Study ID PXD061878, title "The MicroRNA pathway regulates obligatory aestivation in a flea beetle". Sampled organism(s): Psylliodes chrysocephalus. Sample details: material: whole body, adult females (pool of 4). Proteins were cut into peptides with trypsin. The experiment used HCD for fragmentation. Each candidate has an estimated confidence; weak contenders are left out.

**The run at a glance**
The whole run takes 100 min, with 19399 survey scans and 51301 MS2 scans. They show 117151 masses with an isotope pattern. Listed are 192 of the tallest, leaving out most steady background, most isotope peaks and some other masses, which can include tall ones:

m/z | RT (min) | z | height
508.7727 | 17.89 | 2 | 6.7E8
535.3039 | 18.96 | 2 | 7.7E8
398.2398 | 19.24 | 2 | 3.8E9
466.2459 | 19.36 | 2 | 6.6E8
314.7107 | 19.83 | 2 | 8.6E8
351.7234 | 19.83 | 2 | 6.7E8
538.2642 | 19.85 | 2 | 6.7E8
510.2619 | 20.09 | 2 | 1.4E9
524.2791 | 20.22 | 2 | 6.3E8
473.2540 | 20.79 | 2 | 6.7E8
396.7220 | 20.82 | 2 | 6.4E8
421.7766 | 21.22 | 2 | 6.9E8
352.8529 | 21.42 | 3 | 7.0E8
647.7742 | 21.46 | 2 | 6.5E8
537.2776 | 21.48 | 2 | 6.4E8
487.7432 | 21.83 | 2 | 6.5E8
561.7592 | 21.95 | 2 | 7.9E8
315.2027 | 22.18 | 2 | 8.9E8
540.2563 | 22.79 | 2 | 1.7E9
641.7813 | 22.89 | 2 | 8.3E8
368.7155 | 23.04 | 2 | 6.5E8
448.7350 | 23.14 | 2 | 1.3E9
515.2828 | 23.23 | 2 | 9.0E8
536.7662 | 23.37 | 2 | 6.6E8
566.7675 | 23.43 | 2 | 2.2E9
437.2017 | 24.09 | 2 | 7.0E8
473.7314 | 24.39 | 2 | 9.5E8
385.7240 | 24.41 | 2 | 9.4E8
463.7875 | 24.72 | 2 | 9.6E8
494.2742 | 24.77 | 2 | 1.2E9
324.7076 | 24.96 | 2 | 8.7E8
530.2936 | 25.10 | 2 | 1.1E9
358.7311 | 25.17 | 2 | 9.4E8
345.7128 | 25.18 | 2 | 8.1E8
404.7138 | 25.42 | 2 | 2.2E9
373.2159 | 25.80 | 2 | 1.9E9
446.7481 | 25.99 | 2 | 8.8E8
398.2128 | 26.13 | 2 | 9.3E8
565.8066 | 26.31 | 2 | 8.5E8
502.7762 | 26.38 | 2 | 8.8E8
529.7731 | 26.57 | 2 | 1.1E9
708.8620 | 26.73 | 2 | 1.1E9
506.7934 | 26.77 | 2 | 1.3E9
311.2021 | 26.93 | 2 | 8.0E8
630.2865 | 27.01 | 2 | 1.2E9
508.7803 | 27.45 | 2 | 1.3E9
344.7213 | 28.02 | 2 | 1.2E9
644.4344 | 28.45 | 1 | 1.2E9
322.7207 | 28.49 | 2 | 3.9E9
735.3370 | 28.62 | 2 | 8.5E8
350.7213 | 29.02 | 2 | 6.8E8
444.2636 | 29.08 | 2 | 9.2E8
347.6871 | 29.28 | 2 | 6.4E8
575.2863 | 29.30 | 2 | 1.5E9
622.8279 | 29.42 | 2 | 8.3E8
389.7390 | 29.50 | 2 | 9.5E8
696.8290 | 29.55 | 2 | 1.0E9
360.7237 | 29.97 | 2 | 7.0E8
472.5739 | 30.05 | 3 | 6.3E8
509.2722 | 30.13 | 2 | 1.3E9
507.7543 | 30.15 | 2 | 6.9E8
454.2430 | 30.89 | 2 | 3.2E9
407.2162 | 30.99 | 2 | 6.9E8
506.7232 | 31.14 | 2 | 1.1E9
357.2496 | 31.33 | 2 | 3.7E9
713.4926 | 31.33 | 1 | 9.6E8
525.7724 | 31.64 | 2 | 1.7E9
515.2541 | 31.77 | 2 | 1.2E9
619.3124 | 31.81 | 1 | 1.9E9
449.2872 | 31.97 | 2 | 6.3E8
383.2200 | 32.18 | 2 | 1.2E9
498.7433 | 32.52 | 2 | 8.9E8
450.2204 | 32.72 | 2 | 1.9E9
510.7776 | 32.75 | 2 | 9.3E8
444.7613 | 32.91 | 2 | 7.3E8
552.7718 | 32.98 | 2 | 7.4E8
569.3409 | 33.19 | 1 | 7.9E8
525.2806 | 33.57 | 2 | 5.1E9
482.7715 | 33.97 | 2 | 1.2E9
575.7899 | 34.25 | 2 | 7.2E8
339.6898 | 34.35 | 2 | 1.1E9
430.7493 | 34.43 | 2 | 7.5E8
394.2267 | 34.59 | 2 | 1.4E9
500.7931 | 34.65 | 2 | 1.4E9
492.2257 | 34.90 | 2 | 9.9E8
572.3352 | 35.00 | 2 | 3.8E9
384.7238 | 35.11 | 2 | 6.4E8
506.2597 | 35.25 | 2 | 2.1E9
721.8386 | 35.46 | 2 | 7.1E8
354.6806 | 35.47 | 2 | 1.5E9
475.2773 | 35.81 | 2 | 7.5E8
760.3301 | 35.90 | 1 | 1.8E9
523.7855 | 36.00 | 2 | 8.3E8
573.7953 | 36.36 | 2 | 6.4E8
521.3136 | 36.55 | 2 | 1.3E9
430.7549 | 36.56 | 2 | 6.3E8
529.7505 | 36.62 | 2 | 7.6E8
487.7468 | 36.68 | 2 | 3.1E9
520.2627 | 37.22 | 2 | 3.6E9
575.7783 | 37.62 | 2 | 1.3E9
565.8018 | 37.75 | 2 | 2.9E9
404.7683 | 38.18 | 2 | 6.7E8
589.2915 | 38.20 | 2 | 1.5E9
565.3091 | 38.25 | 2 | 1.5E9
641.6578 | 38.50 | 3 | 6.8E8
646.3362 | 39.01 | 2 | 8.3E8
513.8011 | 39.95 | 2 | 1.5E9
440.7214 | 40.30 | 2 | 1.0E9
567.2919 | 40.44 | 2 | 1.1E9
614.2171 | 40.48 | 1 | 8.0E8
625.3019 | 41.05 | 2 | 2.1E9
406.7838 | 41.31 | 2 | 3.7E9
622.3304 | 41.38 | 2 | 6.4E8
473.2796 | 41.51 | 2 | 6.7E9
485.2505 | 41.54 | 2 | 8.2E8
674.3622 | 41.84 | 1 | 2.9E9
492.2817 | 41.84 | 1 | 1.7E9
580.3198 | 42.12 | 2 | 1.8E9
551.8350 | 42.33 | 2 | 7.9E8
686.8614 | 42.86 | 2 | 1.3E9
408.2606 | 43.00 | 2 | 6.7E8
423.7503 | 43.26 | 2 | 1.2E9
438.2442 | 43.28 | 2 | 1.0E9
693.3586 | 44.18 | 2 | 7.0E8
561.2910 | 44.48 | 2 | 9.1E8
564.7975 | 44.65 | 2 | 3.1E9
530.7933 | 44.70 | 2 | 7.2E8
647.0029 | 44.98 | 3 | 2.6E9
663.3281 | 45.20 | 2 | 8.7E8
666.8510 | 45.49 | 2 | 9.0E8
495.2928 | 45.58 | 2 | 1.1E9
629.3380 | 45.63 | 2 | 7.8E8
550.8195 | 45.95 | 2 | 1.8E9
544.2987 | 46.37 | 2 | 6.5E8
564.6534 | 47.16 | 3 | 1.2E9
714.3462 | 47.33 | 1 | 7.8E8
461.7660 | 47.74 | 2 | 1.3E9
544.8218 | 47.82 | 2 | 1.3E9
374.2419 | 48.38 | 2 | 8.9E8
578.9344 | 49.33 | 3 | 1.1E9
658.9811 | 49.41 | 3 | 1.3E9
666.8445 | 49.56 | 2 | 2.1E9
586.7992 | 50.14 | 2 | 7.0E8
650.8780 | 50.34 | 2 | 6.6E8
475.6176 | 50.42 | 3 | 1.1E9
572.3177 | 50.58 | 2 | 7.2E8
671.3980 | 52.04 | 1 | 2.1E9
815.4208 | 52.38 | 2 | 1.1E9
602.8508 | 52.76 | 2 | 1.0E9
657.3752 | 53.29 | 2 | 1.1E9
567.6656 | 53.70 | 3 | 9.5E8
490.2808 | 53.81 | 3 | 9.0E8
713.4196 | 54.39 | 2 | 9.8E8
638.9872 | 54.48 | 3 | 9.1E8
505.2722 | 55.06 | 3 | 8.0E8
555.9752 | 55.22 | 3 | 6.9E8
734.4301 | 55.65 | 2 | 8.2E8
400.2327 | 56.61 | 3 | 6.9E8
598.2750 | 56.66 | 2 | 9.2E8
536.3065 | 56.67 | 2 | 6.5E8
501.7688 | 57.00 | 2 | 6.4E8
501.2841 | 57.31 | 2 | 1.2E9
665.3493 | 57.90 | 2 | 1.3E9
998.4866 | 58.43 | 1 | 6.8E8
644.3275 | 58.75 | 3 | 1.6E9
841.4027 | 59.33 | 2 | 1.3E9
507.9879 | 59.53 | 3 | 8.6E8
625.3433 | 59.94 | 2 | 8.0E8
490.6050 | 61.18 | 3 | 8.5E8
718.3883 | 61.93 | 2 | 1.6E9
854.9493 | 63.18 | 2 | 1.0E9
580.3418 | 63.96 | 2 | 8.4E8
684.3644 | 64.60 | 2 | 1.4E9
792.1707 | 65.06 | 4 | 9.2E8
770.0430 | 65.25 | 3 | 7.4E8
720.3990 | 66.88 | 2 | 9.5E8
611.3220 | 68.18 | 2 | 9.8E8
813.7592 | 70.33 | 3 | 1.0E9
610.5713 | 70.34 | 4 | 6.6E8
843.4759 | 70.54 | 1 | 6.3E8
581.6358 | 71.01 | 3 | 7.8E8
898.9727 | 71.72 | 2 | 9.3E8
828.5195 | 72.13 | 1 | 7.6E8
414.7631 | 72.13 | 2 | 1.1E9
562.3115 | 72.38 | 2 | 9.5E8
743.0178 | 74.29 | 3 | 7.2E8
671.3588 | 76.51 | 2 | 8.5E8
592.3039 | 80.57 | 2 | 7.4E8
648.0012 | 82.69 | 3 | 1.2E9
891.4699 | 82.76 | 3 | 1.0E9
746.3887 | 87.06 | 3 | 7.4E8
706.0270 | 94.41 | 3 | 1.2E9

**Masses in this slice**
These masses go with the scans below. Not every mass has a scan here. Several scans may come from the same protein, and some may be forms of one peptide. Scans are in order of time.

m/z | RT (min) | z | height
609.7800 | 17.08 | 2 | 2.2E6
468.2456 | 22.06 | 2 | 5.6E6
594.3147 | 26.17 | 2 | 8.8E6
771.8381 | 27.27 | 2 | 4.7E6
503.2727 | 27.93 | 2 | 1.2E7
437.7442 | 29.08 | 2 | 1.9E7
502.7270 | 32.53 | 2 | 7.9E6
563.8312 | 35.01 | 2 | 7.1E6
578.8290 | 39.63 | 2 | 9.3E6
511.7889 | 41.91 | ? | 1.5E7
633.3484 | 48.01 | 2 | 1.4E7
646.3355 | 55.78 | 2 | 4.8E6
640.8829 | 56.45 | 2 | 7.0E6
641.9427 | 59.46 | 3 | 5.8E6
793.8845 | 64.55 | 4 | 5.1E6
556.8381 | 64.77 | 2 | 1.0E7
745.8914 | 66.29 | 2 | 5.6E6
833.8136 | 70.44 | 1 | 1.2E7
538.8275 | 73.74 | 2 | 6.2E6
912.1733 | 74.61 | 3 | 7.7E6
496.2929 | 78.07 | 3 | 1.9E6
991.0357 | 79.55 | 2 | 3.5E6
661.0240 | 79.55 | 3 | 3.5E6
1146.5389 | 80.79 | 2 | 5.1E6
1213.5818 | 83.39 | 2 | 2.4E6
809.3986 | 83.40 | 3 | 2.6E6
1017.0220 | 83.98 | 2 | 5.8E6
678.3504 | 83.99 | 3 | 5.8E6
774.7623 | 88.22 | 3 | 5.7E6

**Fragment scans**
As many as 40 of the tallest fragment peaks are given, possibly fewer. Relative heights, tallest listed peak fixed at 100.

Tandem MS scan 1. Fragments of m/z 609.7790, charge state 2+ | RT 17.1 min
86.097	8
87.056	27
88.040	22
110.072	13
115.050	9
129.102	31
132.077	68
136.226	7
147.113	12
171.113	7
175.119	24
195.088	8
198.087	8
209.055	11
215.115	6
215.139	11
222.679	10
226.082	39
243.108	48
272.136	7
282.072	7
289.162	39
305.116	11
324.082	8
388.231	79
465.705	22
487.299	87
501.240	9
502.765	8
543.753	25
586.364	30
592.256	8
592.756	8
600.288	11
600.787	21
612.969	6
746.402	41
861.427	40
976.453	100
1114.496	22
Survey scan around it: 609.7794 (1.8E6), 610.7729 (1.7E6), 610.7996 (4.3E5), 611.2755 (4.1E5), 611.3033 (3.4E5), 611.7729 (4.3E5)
Sequence: NQDDC(+57.02)VVVNR [99%]
Marked peaks:
m/z 175.119: y1 +R
m/z 289.162: y2 +N
m/z 388.231: y3 +V
m/z 487.299: y4 +V
m/z 586.364: y5 +V
m/z 746.402: y6 +C(+57.02)
m/z 861.427: y7 +D
m/z 976.453: y8 +D
m/z 243.108: b2 +NQ
m/z 272.136: y2-NH3
m/z 543.753: y9-H2O++
m/z 226.082: b2-NH3
m/z 87.056: a1
m/z 215.115: a2
m/z 88.040: imm(D)

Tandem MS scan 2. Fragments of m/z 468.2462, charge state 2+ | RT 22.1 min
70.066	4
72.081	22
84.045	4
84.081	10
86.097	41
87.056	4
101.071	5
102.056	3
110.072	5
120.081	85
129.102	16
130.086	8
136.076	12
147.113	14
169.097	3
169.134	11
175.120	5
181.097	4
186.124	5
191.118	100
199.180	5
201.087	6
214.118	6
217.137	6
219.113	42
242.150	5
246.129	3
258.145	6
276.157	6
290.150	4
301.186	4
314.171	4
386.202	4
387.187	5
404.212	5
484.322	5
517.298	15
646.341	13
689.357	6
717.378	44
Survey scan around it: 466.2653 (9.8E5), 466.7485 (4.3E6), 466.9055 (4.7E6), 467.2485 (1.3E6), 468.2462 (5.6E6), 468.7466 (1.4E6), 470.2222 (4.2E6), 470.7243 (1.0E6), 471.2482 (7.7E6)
Sequence: AFAELQEK [99%]
Marked peaks:
m/z 147.113: y1 +K
m/z 276.157: y2 +E
m/z 404.212: y3 +Q
m/z 517.298: y4 +L
m/z 646.341: y5 +E
m/z 717.378: y6 +A
m/z 219.113: b2 +AF
m/z 290.150: b3 +A
m/z 129.102: y1-H2O
m/z 130.086: y1-NH3
m/z 258.145: y2-H2O
m/z 386.202: y3-H2O
m/z 387.187: y3-NH3
m/z 191.118: a2
m/z 201.087: internal-AE
m/z 242.150: internal-LQ
m/z 314.171: internal-AEL
m/z 84.045: imm(E-H2O)
m/z 84.081: imm(K-NH3)
m/z 86.097: imm(L/I)
m/z 101.071: imm(Q)
m/z 102.056: imm(E)
m/z 120.081: imm(F)

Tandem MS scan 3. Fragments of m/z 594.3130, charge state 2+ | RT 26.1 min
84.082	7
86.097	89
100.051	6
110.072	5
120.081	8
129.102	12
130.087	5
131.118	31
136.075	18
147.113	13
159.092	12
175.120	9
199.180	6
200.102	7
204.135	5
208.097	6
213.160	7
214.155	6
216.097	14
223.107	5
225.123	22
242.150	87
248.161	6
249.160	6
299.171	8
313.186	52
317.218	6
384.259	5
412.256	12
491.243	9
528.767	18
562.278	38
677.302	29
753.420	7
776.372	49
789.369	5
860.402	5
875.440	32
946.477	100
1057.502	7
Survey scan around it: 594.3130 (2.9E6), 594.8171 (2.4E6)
Sequence: IQAVVDAGVC(+57.02)R [99%]
Marked peaks:
m/z 175.120: y1 +R
m/z 491.243: y4 +GVC(+57.02)
m/z 562.278: y5 +A
m/z 677.302: y6 +D
m/z 776.372: y7 +V
m/z 875.440: y8 +V
m/z 946.477: y9 +A
m/z 242.150: b2 +IQ
m/z 313.186: b3 +A
m/z 412.256: b4 +V
m/z 1057.502: y10-NH3
m/z 528.767: y10-H2O++
m/z 225.123: b2-NH3
m/z 214.155: a2
m/z 384.259: a4
m/z 200.102: internal-QA
m/z 299.171: internal-QAV
m/z 86.097: imm(L/I)

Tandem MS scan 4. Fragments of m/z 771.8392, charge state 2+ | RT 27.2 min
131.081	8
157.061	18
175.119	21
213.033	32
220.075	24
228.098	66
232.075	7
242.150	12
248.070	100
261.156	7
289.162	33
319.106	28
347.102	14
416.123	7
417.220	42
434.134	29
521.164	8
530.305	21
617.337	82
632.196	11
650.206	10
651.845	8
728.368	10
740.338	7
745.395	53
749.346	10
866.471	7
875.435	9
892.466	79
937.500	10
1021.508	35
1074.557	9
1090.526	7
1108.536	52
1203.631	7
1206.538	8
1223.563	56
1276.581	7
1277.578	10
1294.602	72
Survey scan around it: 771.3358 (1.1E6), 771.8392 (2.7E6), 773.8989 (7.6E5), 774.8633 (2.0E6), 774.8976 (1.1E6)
Sequence: SC(+57.02)ADSEFQSLQNR with an M+1 precursor [99%]
Marked peaks:
m/z 175.119: y1 +R
m/z 289.162: y2 +N
m/z 417.220: y3 +Q
m/z 530.305: y4 +L
m/z 617.337: y5 +S
m/z 745.395: y6 +Q
m/z 892.466: y7 +F
m/z 1021.508: y8 +E
m/z 1108.536: y9 +S
m/z 1223.563: y10 +D
m/z 1294.602: y11 +A
m/z 248.070: b2 +SC(+57.02)
m/z 319.106: b3 +A
m/z 434.134: b4 +D
m/z 521.164: b5 +S
m/z 650.206: b6 +E
m/z 728.368: y6-NH3
m/z 875.435: y7-NH3
m/z 1090.526: y9-H2O
m/z 1206.538: y10-NH3
m/z 1276.581: y11-H2O
m/z 1277.578: y11-NH3
m/z 416.123: b4-H2O
m/z 632.196: b6-H2O
m/z 220.075: a2
m/z 232.075: internal-C(+57.02)A
m/z 242.150: internal-LQ
m/z 347.102: internal-C(+57.02)AD

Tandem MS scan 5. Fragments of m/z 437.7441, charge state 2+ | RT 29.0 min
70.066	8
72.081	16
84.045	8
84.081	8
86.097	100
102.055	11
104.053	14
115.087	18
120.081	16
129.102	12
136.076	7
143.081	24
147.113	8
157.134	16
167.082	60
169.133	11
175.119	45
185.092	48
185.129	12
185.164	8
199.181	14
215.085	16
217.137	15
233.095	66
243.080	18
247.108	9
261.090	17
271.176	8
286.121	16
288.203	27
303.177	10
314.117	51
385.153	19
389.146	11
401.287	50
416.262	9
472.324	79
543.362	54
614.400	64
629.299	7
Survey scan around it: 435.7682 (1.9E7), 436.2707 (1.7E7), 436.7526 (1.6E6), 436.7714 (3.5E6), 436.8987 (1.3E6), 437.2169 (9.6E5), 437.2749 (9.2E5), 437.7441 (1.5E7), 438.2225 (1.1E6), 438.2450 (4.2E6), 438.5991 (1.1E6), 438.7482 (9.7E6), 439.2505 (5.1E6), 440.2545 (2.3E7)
Sequence: EMAAALIR [99%]
Marked peaks:
m/z 175.119: y1 +R
m/z 288.203: y2 +I
m/z 401.287: y3 +L
m/z 472.324: y4 +A
m/z 543.362: y5 +A
m/z 614.400: y6 +A
m/z 261.090: b2 +EM
m/z 271.176: y2-NH3
m/z 243.080: b2-H2O
m/z 314.117: b3-H2O
m/z 385.153: b4-H2O
m/z 102.055: a1
m/z 233.095: a2
m/z 115.087: internal-AA-CO
m/z 143.081: internal-AA
m/z 157.134: internal-AL-CO
m/z 185.129: internal-AL
m/z 84.045: imm(E-H2O)
m/z 86.097: imm(L/I)
m/z 104.053: imm(M)

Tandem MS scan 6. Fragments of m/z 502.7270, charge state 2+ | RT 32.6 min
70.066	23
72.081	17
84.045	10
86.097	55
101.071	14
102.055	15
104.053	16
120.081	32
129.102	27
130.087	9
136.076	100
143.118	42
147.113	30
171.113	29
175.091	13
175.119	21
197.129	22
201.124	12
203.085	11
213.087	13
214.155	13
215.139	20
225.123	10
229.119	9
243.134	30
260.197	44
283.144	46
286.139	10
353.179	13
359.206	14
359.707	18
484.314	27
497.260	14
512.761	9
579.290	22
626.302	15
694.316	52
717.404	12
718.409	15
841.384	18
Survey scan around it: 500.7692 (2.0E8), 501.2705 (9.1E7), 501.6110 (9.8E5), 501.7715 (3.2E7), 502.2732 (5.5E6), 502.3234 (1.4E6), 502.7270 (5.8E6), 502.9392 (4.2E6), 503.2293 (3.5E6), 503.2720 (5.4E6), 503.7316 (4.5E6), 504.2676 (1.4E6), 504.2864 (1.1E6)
Sequence: YFDFQER [99%]
Marked peaks:
m/z 175.119: y1 +R
m/z 579.290: y4 +FQE
m/z 694.316: y5 +D
m/z 841.384: y6 +F
m/z 283.144: a2
m/z 84.045: imm(E-H2O)
m/z 101.071: imm(Q)
m/z 102.055: imm(E)
m/z 120.081: imm(F)
m/z 136.076: imm(Y)

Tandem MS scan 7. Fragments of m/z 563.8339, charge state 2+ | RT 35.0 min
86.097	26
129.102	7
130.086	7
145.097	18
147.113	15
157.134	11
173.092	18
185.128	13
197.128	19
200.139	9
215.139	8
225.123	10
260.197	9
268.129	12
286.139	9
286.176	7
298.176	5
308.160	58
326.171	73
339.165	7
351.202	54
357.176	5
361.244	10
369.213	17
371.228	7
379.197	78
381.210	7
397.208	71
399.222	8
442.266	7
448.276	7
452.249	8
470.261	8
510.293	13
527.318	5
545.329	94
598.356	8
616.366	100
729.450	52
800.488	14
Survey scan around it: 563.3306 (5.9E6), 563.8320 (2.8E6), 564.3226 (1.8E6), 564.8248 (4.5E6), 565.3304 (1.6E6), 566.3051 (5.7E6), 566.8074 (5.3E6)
Sequence: TPTPINEILK with an M+1 precursor [20%] / ELRQGPVTVK [20%]
More than one peptide fits the precursor and some of the fragments.
Marked peaks (best match):
m/z 147.113: y1 +K
m/z 260.197: y2 +L
m/z 616.366: y5 +NEI
m/z 729.450: y6 +I
m/z 397.208: b4
m/z 510.293: b5 +I
m/z 129.102: y1-H2O
m/z 130.086: y1-NH3
m/z 598.356: y5-H2O
m/z 379.197: b4-H2O
m/z 369.213: a4
m/z 339.165: internal-INE-H2O
m/z 357.176: internal-INE
m/z 470.261: internal-INEI
m/z 86.097: imm(L/I)

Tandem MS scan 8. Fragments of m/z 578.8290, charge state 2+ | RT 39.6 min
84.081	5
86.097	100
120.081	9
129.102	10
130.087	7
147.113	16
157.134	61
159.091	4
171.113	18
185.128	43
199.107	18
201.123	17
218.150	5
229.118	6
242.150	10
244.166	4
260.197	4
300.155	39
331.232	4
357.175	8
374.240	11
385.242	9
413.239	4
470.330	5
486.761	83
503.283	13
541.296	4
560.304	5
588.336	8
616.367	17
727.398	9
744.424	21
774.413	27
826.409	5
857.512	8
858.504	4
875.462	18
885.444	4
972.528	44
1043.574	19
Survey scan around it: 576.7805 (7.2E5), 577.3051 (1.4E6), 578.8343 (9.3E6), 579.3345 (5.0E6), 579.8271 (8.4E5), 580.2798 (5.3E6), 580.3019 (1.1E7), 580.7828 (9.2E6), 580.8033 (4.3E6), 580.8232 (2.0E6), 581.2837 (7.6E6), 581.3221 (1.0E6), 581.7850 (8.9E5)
Sequence: IADIQIENLK [90%]
Marked peaks:
m/z 147.113: y1 +K
m/z 260.197: y2 +L
m/z 374.240: y3 +N
m/z 503.283: y4 +E
m/z 616.367: y5 +I
m/z 744.424: y6 +Q
m/z 857.512: y7 +I
m/z 972.528: y8 +D
m/z 1043.574: y9 +A
m/z 185.128: b2 +IA
m/z 300.155: b3 +D
m/z 413.239: b4 +I
m/z 541.296: b5 +Q
m/z 129.102: y1-H2O
m/z 130.087: y1-NH3
m/z 727.398: y6-NH3
m/z 157.134: a2
m/z 385.242: a4
m/z 201.123: internal-DI-CO
m/z 229.118: internal-DI
m/z 242.150: internal-IQ
m/z 357.175: internal-DIQ
m/z 84.081: imm(K-NH3)
m/z 86.097: imm(L/I)

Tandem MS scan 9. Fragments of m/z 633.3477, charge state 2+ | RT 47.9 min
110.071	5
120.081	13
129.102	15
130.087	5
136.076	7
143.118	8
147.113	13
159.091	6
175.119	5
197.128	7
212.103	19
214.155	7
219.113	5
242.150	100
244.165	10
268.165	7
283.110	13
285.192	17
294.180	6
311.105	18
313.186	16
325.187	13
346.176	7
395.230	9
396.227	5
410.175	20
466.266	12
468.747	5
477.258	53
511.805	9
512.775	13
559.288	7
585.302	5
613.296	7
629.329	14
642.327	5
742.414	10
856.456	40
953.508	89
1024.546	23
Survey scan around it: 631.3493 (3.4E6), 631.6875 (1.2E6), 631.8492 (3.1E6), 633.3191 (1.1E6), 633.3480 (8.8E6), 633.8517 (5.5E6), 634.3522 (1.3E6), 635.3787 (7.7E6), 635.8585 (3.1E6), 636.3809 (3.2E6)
Sequence: AGIAPNLYATFK [99%]
Marked peaks:
m/z 147.113: y1 +K
m/z 294.180: y2 +F
m/z 395.230: y3 +T
m/z 466.266: y4 +A
m/z 629.329: y5 +Y
m/z 742.414: y6 +L
m/z 856.456: y7 +N
m/z 953.508: y8 +P
m/z 477.258: y8++
m/z 1024.546: y9 +A
m/z 512.775: y9++
m/z 242.150: b3 +AGI
m/z 313.186: b4 +A
m/z 129.102: y1-H2O
m/z 130.087: y1-NH3
m/z 468.747: y8-NH3++
m/z 214.155: a3
m/z 285.192: a4
m/z 212.103: internal-PN
m/z 325.187: internal-PNL
m/z 396.227: internal-IAPN
m/z 559.288: internal-PNLYA
m/z 120.081: imm(F)
m/z 136.076: imm(Y)

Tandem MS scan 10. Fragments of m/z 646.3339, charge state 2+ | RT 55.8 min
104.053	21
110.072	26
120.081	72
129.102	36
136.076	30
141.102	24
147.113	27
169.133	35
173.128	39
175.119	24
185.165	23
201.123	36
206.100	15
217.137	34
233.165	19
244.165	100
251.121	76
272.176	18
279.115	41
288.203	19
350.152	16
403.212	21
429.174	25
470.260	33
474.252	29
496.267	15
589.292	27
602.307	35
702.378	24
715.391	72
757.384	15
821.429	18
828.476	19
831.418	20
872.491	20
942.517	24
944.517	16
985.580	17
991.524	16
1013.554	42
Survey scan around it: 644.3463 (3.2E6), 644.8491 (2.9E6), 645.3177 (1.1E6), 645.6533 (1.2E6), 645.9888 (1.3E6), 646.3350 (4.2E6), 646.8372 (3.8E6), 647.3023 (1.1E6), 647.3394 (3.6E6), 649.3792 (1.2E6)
Sequence: MFANILQAPMR [99%]
Marked peaks:
m/z 175.119: y1 +R
m/z 403.212: y3 +PM
m/z 474.252: y4 +A
m/z 602.307: y5 +Q
m/z 715.391: y6 +L
m/z 828.476: y7 +I
m/z 942.517: y8 +N
m/z 1013.554: y9 +A
m/z 279.115: b2 +MF
m/z 350.152: b3 +A
m/z 251.121: a2
m/z 104.053: imm(M)
m/z 120.081: imm(F)

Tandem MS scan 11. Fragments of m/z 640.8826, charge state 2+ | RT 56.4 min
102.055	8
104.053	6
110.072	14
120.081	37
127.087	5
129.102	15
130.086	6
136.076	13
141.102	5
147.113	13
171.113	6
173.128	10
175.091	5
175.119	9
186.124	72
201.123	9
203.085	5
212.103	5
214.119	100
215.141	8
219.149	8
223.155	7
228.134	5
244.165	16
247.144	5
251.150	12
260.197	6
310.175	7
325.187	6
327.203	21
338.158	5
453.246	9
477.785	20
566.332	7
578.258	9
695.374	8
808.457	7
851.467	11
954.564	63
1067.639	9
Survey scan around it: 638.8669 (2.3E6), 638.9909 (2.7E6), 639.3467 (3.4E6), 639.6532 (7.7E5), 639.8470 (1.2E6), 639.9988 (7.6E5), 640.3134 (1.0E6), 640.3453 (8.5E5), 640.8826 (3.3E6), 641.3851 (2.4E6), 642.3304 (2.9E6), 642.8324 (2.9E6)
Sequence: NVIPNLQIEIK [90%]
Marked peaks:
m/z 147.113: y1 +K
m/z 260.197: y2 +I
m/z 954.564: y8
m/z 477.785: y8++
m/z 1067.639: y9 +I
m/z 214.119: b2 +NV
m/z 327.203: b3 +I
m/z 129.102: y1-H2O
m/z 130.086: y1-NH3
m/z 310.175: b3-NH3
m/z 186.124: a2
m/z 212.103: internal-PN
m/z 228.134: internal-NL
m/z 325.187: internal-IPN
m/z 453.246: internal-PNLQ
m/z 566.332: internal-PNLQI
m/z 695.374: internal-PNLQIE
m/z 102.055: imm(E)

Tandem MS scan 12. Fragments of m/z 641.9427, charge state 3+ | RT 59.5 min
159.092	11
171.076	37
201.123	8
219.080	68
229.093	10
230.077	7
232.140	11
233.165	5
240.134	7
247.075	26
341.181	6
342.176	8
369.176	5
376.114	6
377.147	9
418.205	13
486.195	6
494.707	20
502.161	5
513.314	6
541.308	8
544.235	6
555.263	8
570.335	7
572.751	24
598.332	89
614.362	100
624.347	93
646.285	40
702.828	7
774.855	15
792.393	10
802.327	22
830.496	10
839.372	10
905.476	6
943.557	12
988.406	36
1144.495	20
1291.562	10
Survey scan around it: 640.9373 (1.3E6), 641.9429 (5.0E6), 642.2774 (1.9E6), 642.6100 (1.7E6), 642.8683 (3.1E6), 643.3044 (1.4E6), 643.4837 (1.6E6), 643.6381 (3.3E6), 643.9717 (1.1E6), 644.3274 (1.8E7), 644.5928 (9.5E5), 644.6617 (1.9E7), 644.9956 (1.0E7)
Sequence: DMEGSIFGVWC(+57.02)SHGEGR [99%]
Marked peaks:
m/z 232.140: y2 +GR
m/z 418.205: y4 +GE
m/z 555.263: y5 +H
m/z 802.327: y7 +C(+57.02)S
m/z 988.406: y8 +W
m/z 494.707: y8++
m/z 544.235: y9++ +V
m/z 1144.495: y10 +G
m/z 572.751: y10++
m/z 1291.562: y11 +F
m/z 646.285: y11++
m/z 702.828: y12++ +I
m/z 774.855: y14++ +GS
m/z 839.372: y15++ +E
m/z 247.075: b2 +DM
m/z 376.114: b3 +E
m/z 486.195: y8-NH3++
m/z 502.161: b5-H2O
m/z 219.080: a2
m/z 201.123: internal-SI
m/z 159.092: imm(W)

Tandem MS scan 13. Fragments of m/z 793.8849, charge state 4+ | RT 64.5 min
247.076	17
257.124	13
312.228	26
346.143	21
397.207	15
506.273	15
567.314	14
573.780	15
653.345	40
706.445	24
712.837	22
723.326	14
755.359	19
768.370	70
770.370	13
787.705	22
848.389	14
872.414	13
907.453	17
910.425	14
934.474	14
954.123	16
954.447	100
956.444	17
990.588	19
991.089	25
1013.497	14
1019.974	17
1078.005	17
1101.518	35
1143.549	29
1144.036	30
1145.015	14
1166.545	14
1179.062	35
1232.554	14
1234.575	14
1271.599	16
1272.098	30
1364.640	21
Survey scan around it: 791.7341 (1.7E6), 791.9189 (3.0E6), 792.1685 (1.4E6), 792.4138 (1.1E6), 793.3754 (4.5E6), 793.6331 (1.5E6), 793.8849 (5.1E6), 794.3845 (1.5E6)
Sequence: VLVMDAGQAMEFDHPHLLMQNPEGYLSK with an M+2 precursor [90%]
Marked peaks:
m/z 567.314: y5
m/z 397.207: y7++ +PE
m/z 907.453: y8 +N
m/z 1166.545: y10 +MQ
m/z 1013.497: y17++
m/z 1078.005: y18++ +E
m/z 1143.549: y19++ +M
m/z 1179.062: y20++ +A
m/z 1271.599: y22++ +GQ
m/z 1364.640: y24++ +DA
m/z 312.228: b3 +VLV
m/z 755.359: b20+++
m/z 1234.575: y21-NH3++
m/z 257.124: internal-AGQ
m/z 346.143: internal-VMD
m/z 1272.098: y22++ M+1

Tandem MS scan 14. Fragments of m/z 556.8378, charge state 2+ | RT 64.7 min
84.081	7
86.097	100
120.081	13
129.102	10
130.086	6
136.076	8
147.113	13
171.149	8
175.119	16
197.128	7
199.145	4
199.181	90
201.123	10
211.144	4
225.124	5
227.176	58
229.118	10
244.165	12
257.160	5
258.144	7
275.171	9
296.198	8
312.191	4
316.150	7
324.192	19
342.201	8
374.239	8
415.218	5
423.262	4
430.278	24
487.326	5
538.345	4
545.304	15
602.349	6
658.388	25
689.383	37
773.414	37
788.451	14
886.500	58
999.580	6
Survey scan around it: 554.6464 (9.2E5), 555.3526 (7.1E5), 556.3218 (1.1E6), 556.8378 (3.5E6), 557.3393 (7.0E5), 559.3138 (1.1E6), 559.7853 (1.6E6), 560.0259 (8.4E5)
Sequence: LLLDLDGVVR [99%]
Marked peaks:
m/z 175.119: y1 +R
m/z 430.278: y4 +GVV
m/z 545.304: y5 +D
m/z 658.388: y6 +L
m/z 773.414: y7 +D
m/z 886.500: y8 +L
m/z 999.580: y9 +L
m/z 227.176: b2 +LL
m/z 257.160: y2-NH3
m/z 199.181: a2
m/z 171.149: internal-VV-CO
m/z 199.145: internal-VV
m/z 201.123: internal-LD-CO
m/z 229.118: internal-LD
m/z 342.201: internal-LLD
m/z 86.097: imm(L/I)

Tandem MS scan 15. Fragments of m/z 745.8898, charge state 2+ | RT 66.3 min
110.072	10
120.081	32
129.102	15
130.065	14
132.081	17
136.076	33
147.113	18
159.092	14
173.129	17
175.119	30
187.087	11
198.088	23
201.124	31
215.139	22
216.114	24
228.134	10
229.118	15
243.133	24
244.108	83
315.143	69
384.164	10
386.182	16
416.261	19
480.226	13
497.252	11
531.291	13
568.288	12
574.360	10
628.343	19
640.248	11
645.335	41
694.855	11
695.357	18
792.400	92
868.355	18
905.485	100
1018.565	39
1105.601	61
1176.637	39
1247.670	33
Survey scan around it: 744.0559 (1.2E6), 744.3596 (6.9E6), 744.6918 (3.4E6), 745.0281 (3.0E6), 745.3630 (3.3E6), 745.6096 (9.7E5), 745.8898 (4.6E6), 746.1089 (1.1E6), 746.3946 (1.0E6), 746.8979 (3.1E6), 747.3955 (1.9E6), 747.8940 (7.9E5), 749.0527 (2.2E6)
Sequence: GWAASIIFNDQIR [99%]
Marked peaks:
m/z 175.119: y1 +R
m/z 416.261: y3 +QI
m/z 531.291: y4 +D
m/z 645.335: y5 +N
m/z 792.400: y6 +F
m/z 905.485: y7 +I
m/z 1018.565: y8 +I
m/z 1105.601: y9 +S
m/z 1176.637: y10 +A
m/z 1247.670: y11 +A
m/z 244.108: b2 +GW
m/z 315.143: b3 +A
m/z 386.182: b4 +A
m/z 568.288: b6-H2O
m/z 216.114: a2
m/z 173.129: internal-SI-CO
m/z 201.124: internal-SI
m/z 120.081: imm(F)
m/z 159.092: imm(W)

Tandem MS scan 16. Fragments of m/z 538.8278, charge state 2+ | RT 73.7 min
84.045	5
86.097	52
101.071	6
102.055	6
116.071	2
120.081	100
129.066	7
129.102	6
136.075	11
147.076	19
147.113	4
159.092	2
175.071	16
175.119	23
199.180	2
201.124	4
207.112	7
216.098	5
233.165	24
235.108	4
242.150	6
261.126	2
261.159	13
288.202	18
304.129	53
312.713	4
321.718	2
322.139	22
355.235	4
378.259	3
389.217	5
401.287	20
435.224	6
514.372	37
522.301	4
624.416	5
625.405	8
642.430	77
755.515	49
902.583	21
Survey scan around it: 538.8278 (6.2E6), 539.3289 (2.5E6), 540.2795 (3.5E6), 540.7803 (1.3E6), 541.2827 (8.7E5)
Sequence: SSFLQLLLR [99%]
Marked peaks:
m/z 175.119: y1 +R
m/z 288.202: y2 +L
m/z 401.287: y3 +L
m/z 514.372: y4 +L
m/z 642.430: y5 +Q
m/z 321.718: y5++
m/z 755.515: y6 +L
m/z 378.259: y6++
m/z 902.583: y7 +F
m/z 175.071: b2 +SS
m/z 322.139: b3 +F
m/z 435.224: b4 +L
m/z 625.405: y5-NH3
m/z 304.129: b3-H2O
m/z 147.076: a2
m/z 207.112: internal-SF-CO
m/z 233.165: internal-FL-CO
m/z 235.108: internal-SF
m/z 242.150: internal-LQ
m/z 261.159: internal-FL
m/z 355.235: internal-LQL
m/z 389.217: internal-FLQ
m/z 84.045: imm(Q-NH3)
m/z 86.097: imm(L/I)
m/z 101.071: imm(Q)
m/z 120.081: imm(F)

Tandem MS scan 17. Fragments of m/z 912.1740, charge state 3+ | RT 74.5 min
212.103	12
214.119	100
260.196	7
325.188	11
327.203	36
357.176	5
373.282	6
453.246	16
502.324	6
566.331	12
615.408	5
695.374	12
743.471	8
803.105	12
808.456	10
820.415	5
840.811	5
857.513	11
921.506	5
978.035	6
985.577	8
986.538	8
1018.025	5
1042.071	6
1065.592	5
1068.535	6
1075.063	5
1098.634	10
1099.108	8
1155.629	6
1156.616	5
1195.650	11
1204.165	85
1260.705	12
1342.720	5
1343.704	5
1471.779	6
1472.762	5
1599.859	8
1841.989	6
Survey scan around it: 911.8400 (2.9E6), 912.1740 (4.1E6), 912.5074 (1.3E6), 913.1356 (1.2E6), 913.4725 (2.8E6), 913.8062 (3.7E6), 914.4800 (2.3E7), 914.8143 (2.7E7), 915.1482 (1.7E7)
Sequence: NVIPNLQIEIKEDEIQNGALEILK with an M+1 precursor [99%]
Marked peaks:
m/z 260.196: y2 +LK
m/z 373.282: y3 +I
m/z 502.324: y4 +E
m/z 615.408: y5 +L
m/z 743.471: y7 +GA
m/z 857.513: y8 +N
m/z 985.577: y9 +Q
m/z 1098.634: y10 +I
m/z 1342.720: y12 +DE
m/z 1471.779: y13 +E
m/z 1599.859: y14 +K
m/z 1841.989: y16 +EI
m/z 921.506: y16++
m/z 978.035: y17++ +I
m/z 1042.071: y18++ +Q
m/z 1155.629: y20++ +NL
m/z 1204.165: y21++ +P
m/z 803.105: y21+++
m/z 1260.705: y22++ +I
m/z 214.119: b2 +NV
m/z 327.203: b3 +I
m/z 1195.650: y21-NH3++
m/z 212.103: internal-PN
m/z 325.188: internal-IPN
m/z 453.246: internal-PNLQ
m/z 566.331: internal-PNLQI
m/z 695.374: internal-PNLQIE

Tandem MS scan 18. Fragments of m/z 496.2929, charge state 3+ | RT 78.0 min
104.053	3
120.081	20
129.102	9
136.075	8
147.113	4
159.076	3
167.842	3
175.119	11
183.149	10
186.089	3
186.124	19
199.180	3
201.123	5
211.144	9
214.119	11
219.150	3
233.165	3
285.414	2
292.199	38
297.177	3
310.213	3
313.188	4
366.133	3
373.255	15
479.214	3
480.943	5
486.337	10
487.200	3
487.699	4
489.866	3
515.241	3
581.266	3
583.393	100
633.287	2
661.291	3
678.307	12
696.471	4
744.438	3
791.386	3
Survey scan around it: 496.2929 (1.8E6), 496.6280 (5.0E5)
Sequence: NVVSDYLIPLVVR [99%]
Marked peaks:
m/z 175.119: y1 +R
m/z 373.255: y3 +VV
m/z 486.337: y4 +L
m/z 583.393: y5 +P
m/z 292.199: y5++
m/z 696.471: y6 +I
m/z 214.119: b2 +NV
m/z 313.188: b3 +V
m/z 515.241: b5 +SD
m/z 678.307: b6 +Y
m/z 791.386: b7 +L
m/z 661.291: b6-NH3
m/z 186.124: a2
m/z 183.149: internal-IP-CO
m/z 211.144: internal-IP
m/z 310.213: internal-PLV
m/z 479.214: internal-SDYL
m/z 136.075: imm(Y)

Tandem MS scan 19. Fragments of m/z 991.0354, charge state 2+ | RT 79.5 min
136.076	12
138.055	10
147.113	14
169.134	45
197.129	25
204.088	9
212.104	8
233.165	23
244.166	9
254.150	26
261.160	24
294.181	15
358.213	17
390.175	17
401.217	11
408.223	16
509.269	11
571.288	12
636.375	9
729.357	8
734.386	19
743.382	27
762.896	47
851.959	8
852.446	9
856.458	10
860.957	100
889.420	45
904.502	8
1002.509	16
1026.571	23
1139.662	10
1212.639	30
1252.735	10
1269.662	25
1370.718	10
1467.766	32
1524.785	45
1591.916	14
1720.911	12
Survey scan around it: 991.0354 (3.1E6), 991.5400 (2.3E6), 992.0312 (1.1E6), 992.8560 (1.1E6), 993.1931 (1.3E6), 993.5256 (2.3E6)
Sequence: FLPVGPTGPLLGNFYNFK [99%]
Marked peaks:
m/z 147.113: y1 +K
m/z 294.181: y2 +F
m/z 408.223: y3 +N
m/z 571.288: y4 +Y
m/z 889.420: y7 +GNF
m/z 1002.509: y8 +L
m/z 1212.639: y10 +PL
m/z 1269.662: y11 +G
m/z 1370.718: y12 +T
m/z 1467.766: y13 +P
m/z 734.386: y13++
m/z 1524.785: y14 +G
m/z 762.896: y14++
m/z 1720.911: y16 +PV
m/z 860.957: y16++
m/z 261.160: b2 +FL
m/z 358.213: b3 +P
m/z 851.959: y16-H2O++
m/z 852.446: y16-NH3++
m/z 233.165: a2
m/z 169.134: internal-PV-CO
m/z 197.129: internal-PV
m/z 254.150: internal-PVG
m/z 509.269: internal-PVGPTG
m/z 136.076: imm(Y)

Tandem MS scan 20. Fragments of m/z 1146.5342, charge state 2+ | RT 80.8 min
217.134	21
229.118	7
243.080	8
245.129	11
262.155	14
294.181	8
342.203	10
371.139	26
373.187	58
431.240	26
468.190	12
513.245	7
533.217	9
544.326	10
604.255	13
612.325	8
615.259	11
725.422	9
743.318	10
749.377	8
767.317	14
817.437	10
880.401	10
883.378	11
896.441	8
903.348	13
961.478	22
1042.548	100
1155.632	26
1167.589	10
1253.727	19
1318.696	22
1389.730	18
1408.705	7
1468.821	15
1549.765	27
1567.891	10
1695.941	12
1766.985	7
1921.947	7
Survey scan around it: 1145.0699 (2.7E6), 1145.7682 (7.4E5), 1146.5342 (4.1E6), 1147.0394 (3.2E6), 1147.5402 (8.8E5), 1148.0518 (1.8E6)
Sequence: C(+39.99)VQPFQC(+57.02)AYLPQSWIHFK [75%]
Marked peaks:
m/z 294.181: y2 +FK
m/z 431.240: y3 +H
m/z 544.326: y4 +I
m/z 817.437: y6 +SW
m/z 1042.548: y8 +PQ
m/z 1155.632: y9 +L
m/z 1318.696: y10 +Y
m/z 1389.730: y11 +A
m/z 1549.765: y12 +C(+57.02)
m/z 1921.947: y15 +PFQ
m/z 961.478: y15++
m/z 243.080: b2 +C(+39.99)V
m/z 371.139: b3 +Q
m/z 468.190: b4 +P
m/z 615.259: b5 +F
m/z 743.318: b6 +Q
m/z 903.348: b7 +C(+57.02)
m/z 217.134: internal-PF-CO
m/z 245.129: internal-PF
m/z 373.187: internal-QPF
m/z 533.217: internal-PFQC(+57.02)
m/z 604.255: internal-PFQC(+57.02)A
m/z 749.377: internal-PQSWIH
m/z 767.317: internal-PFQC(+57.02)AY

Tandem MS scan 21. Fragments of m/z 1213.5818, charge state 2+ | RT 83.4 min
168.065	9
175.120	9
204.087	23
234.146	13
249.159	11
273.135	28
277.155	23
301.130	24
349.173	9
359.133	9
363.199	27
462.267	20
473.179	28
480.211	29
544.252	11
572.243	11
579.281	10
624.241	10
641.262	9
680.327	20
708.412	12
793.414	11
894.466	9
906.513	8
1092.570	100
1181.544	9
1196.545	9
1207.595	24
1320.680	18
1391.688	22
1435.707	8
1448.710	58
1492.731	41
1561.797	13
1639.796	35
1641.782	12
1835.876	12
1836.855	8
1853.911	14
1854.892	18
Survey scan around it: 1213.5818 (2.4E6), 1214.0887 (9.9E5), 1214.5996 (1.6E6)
Sequence: YLVSQNC(+57.02)IGPLC(+57.02)DLLTVMDSK [90%]
Marked peaks:
m/z 234.146: y2 +SK
m/z 349.173: y3 +D
m/z 480.211: y4 +M
m/z 579.281: y5 +V
m/z 680.327: y6 +T
m/z 793.414: y7 +L
m/z 1181.544: y10 +C(+57.02)DL
m/z 1391.688: y12 +PL
m/z 1448.710: y13 +G
m/z 1561.797: y14 +I
m/z 1835.876: y16 +NC(+57.02)
m/z 277.155: b2 +YL
m/z 249.159: a2

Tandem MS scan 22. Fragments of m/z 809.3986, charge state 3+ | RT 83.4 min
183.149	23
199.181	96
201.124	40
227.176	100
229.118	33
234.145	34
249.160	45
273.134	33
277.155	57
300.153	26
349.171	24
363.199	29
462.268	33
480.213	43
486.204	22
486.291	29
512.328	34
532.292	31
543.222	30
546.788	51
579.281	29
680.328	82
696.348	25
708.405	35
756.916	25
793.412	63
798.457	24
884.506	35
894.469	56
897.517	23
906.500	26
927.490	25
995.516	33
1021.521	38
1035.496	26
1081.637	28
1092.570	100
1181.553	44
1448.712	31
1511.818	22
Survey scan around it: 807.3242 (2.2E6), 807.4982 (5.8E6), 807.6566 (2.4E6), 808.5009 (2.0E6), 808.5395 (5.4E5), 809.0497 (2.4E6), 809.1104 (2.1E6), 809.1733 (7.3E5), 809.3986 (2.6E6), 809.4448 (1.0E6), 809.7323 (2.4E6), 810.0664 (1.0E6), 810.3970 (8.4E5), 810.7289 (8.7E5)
Same neutral mass as scan 21, in a different charge state and at about the same time. Recurring here: that scan's y2, y3, y4, y5, y6, y7, y10 and y13.
Sequence: YLVSQNC(+57.02)IGPLC(+57.02)DLLTVMDSK [99%]
Marked peaks:
m/z 234.145: y2 +SK
m/z 349.171: y3 +D
m/z 480.213: y4 +M
m/z 579.281: y5 +V
m/z 680.328: y6 +T
m/z 793.412: y7 +L
m/z 906.500: y8 +L
m/z 1021.521: y9 +D
m/z 1181.553: y10 +C(+57.02)
m/z 696.348: y12++ +PL
m/z 1448.712: y13 +G
m/z 277.155: b2 +YL
m/z 1035.496: b9
m/z 249.160: a2
m/z 486.204: internal-PLC(+57.02)D

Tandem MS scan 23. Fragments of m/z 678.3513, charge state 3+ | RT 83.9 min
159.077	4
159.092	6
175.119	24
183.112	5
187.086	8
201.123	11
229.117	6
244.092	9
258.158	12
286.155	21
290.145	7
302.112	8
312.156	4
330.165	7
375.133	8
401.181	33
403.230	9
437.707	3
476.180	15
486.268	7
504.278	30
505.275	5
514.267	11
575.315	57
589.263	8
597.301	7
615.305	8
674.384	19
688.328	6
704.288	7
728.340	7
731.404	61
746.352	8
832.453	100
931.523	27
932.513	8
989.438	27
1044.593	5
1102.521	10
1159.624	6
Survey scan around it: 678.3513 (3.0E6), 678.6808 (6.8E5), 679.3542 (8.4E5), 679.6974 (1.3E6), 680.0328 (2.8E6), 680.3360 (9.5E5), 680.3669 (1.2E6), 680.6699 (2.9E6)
Sequence: VWDITMQDLVTGVATLDR [99%]
Marked peaks:
m/z 175.119: y1 +R
m/z 290.145: y2 +D
m/z 403.230: y3 +L
m/z 504.278: y4 +T
m/z 575.315: y5 +A
m/z 674.384: y6 +V
m/z 731.404: y7 +G
m/z 832.453: y8 +T
m/z 931.523: y9 +V
m/z 1044.593: y10 +L
m/z 1159.624: y11 +D
m/z 286.155: b2 +VW
m/z 401.181: b3 +D
m/z 514.267: b4 +I
m/z 615.305: b5 +T
m/z 746.352: b6 +M
m/z 989.438: b8 +QD
m/z 1102.521: b9 +L
m/z 486.268: y4-H2O
m/z 597.301: b5-H2O
m/z 728.340: b6-H2O
m/z 258.158: a2
m/z 159.077: internal-TG
m/z 183.112: internal-VT-H2O
m/z 201.123: internal-VT
m/z 229.117: internal-DI
m/z 244.092: internal-QD
m/z 302.112: internal-WD
m/z 312.156: internal-DIT-H2O
m/z 330.165: internal-DIT
m/z 375.133: internal-MQD
m/z 476.180: internal-TMQD
m/z 159.092: imm(W)

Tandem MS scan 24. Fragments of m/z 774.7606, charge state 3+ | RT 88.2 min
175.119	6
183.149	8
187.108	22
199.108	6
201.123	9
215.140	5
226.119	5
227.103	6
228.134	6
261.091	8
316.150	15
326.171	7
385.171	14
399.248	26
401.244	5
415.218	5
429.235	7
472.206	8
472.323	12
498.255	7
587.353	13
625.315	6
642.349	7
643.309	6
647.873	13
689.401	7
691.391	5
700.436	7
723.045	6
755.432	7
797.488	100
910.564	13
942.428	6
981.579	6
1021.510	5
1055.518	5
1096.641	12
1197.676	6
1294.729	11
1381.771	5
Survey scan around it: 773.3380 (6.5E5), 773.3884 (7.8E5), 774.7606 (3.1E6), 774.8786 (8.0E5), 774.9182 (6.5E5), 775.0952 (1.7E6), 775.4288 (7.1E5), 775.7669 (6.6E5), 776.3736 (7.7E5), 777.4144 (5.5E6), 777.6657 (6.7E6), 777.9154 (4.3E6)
Sequence: LSDIVNLWSPTGELPLDLALR [99%]
Marked peaks:
m/z 175.119: y1 +R
m/z 472.323: y4 +LAL
m/z 587.353: y5 +D
m/z 700.436: y6 +L
m/z 797.488: y7 +P
m/z 399.248: y7++
m/z 910.564: y8 +L
m/z 1096.641: y10 +GE
m/z 1197.676: y11 +T
m/z 1294.729: y12 +P
m/z 647.873: y12++
m/z 1381.771: y13 +S
m/z 691.391: y13++
m/z 201.123: b2 +LS
m/z 316.150: b3 +D
m/z 429.235: b4 +I
m/z 642.349: b6 +VN
m/z 755.432: b7 +L
m/z 625.315: b6-NH3
m/z 199.108: internal-PT
m/z 228.134: internal-NL
m/z 326.171: internal-PLD
m/z 385.171: internal-PTGE
m/z 415.218: internal-SDIV
m/z 498.255: internal-PTGEL

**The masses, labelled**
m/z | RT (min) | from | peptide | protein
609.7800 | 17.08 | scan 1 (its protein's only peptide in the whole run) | NQDDC(+57.02)VVVNR | endo-polygalacturonase (A0A9P0DF86) (rests on one peptide)
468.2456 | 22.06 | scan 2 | AFAELQEK | Prefoldin subunit 1 (A0A9P0GGB2)
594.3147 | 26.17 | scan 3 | IQAVVDAGVC(+57.02)R | Importin subunit alpha (A0A9P0GI08)
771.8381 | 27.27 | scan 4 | SC(+57.02)ADSEFQSLQNR with an M+1 precursor | Phosphoribosylformylglycinamidine synthase (A0A9P0CKA6)
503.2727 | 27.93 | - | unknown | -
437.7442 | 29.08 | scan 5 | EMAAALIR | Phosphoribosylformylglycinamidine synthase (A0A9P0CKA6)
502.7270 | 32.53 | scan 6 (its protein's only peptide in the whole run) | YFDFQER | Arp2/3 complex 34 kDa subunit (A0A9P0C7K7) (rests on one peptide)
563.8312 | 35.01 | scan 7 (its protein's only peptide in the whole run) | TPTPINEILK with an M+1 precursor (only a guess) | CCHC-type domain-containing protein (A0A9P0CUY5), if the peptide is right (rests on one peptide)
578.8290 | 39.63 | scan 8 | IADIQIENLK | Prefoldin subunit 1 (A0A9P0GGB2)
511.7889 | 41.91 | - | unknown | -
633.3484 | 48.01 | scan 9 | AGIAPNLYATFK | ethanolamine kinase (A0A9P0DC70)
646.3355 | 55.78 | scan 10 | MFANILQAPMR | Uncharacterized protein (A0A9P0CGI8)
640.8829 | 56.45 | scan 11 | NVIPNLQIEIK | ethanolamine kinase (A0A9P0DC70)
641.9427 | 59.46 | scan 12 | DMEGSIFGVWC(+57.02)SHGEGR | Phosphoribosylformylglycinamidine synthase (A0A9P0CKA6)
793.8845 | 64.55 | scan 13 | VLVMDAGQAMEFDHPHLLMQNPEGYLSK with an M+2 precursor | Uncharacterized protein (A0A9P0CGI8)
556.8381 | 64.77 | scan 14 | LLLDLDGVVR | Uncharacterized protein (A0A9P0CSV4)
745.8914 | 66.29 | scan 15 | GWAASIIFNDQIR | Phosphoribosylformylglycinamidine synthase (A0A9P0CKA6)
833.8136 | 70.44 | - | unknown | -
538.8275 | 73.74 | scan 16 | SSFLQLLLR | Uncharacterized protein (A0A9P0CGI8)
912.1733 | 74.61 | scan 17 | NVIPNLQIEIKEDEIQNGALEILK with an M+1 precursor | ethanolamine kinase (A0A9P0DC70)
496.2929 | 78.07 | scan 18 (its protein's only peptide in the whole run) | NVVSDYLIPLVVR | Serine/threonine-protein phosphatase 4 regulatory subunit 1 (A0A9P0GE65) (rests on one peptide)
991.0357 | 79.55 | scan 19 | FLPVGPTGPLLGNFYNFK | Uncharacterized protein (A0A9P0CSV4)
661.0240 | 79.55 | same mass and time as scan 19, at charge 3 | FLPVGPTGPLLGNFYNFK | Uncharacterized protein (A0A9P0CSV4)
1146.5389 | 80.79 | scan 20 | C(+39.99)VQPFQC(+57.02)AYLPQSWIHFK (uncertain) | Phosphoribosylformylglycinamidine synthase (A0A9P0CKA6), if the peptide is right
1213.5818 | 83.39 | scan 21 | YLVSQNC(+57.02)IGPLC(+57.02)DLLTVMDSK | Importin subunit alpha (A0A9P0GI08)
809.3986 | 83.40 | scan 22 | YLVSQNC(+57.02)IGPLC(+57.02)DLLTVMDSK | Importin subunit alpha (A0A9P0GI08)
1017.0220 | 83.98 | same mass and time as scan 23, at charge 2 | VWDITMQDLVTGVATLDR | Phosphoribosylformylglycinamidine synthase (A0A9P0CKA6)
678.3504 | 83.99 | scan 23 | VWDITMQDLVTGVATLDR | Phosphoribosylformylglycinamidine synthase (A0A9P0CKA6)
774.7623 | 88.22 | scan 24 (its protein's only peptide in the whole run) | LSDIVNLWSPTGELPLDLALR | BTB domain-containing protein (A0A9P0G7F1) (rests on one peptide)

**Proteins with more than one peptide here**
- Scans 2 and 8: 2 peptides of Prefoldin subunit 1 (PSYICH_LOCUS8897, A0A9P0GGB2). These scans cover residues 11-18 and 28-37 of its 121 residues.
- Scans 3, 21 and 22: 2 peptides of Importin subunit alpha (PSYICH_LOCUS14783, A0A9P0GI08). These scans cover residues 277-287 and 406-426 of its 526 residues.
- Scans 4, 5, 12, 15 and 23: 5 peptides of Phosphoribosylformylglycinamidine synthase (PSYICH_LOCUS4758, A0A9P0CKA6). These scans cover residues 740-752, 789-796, 801-818, 839-851 and 922-938 of its 1044 residues. Scan 20 may belong here too.
- Scans 9, 11 and 17: 3 peptides of ethanolamine kinase (PSYICH_LOCUS14559, A0A9P0DC70). These scans cover residues 6-29 and 95-106 of its 351 residues.
- Scans 10, 13 and 16: 3 peptides of Uncharacterized protein (PSYICH_LOCUS892, A0A9P0CGI8). These scans cover residues 458-466, 859-869 and 1301-1328 of its 1371 residues.
- Scans 14 and 19: 2 peptides of Uncharacterized protein (PSYICH_LOCUS7294, A0A9P0CSV4). These scans cover residues 24-33 and 188-205 of its 306 residues.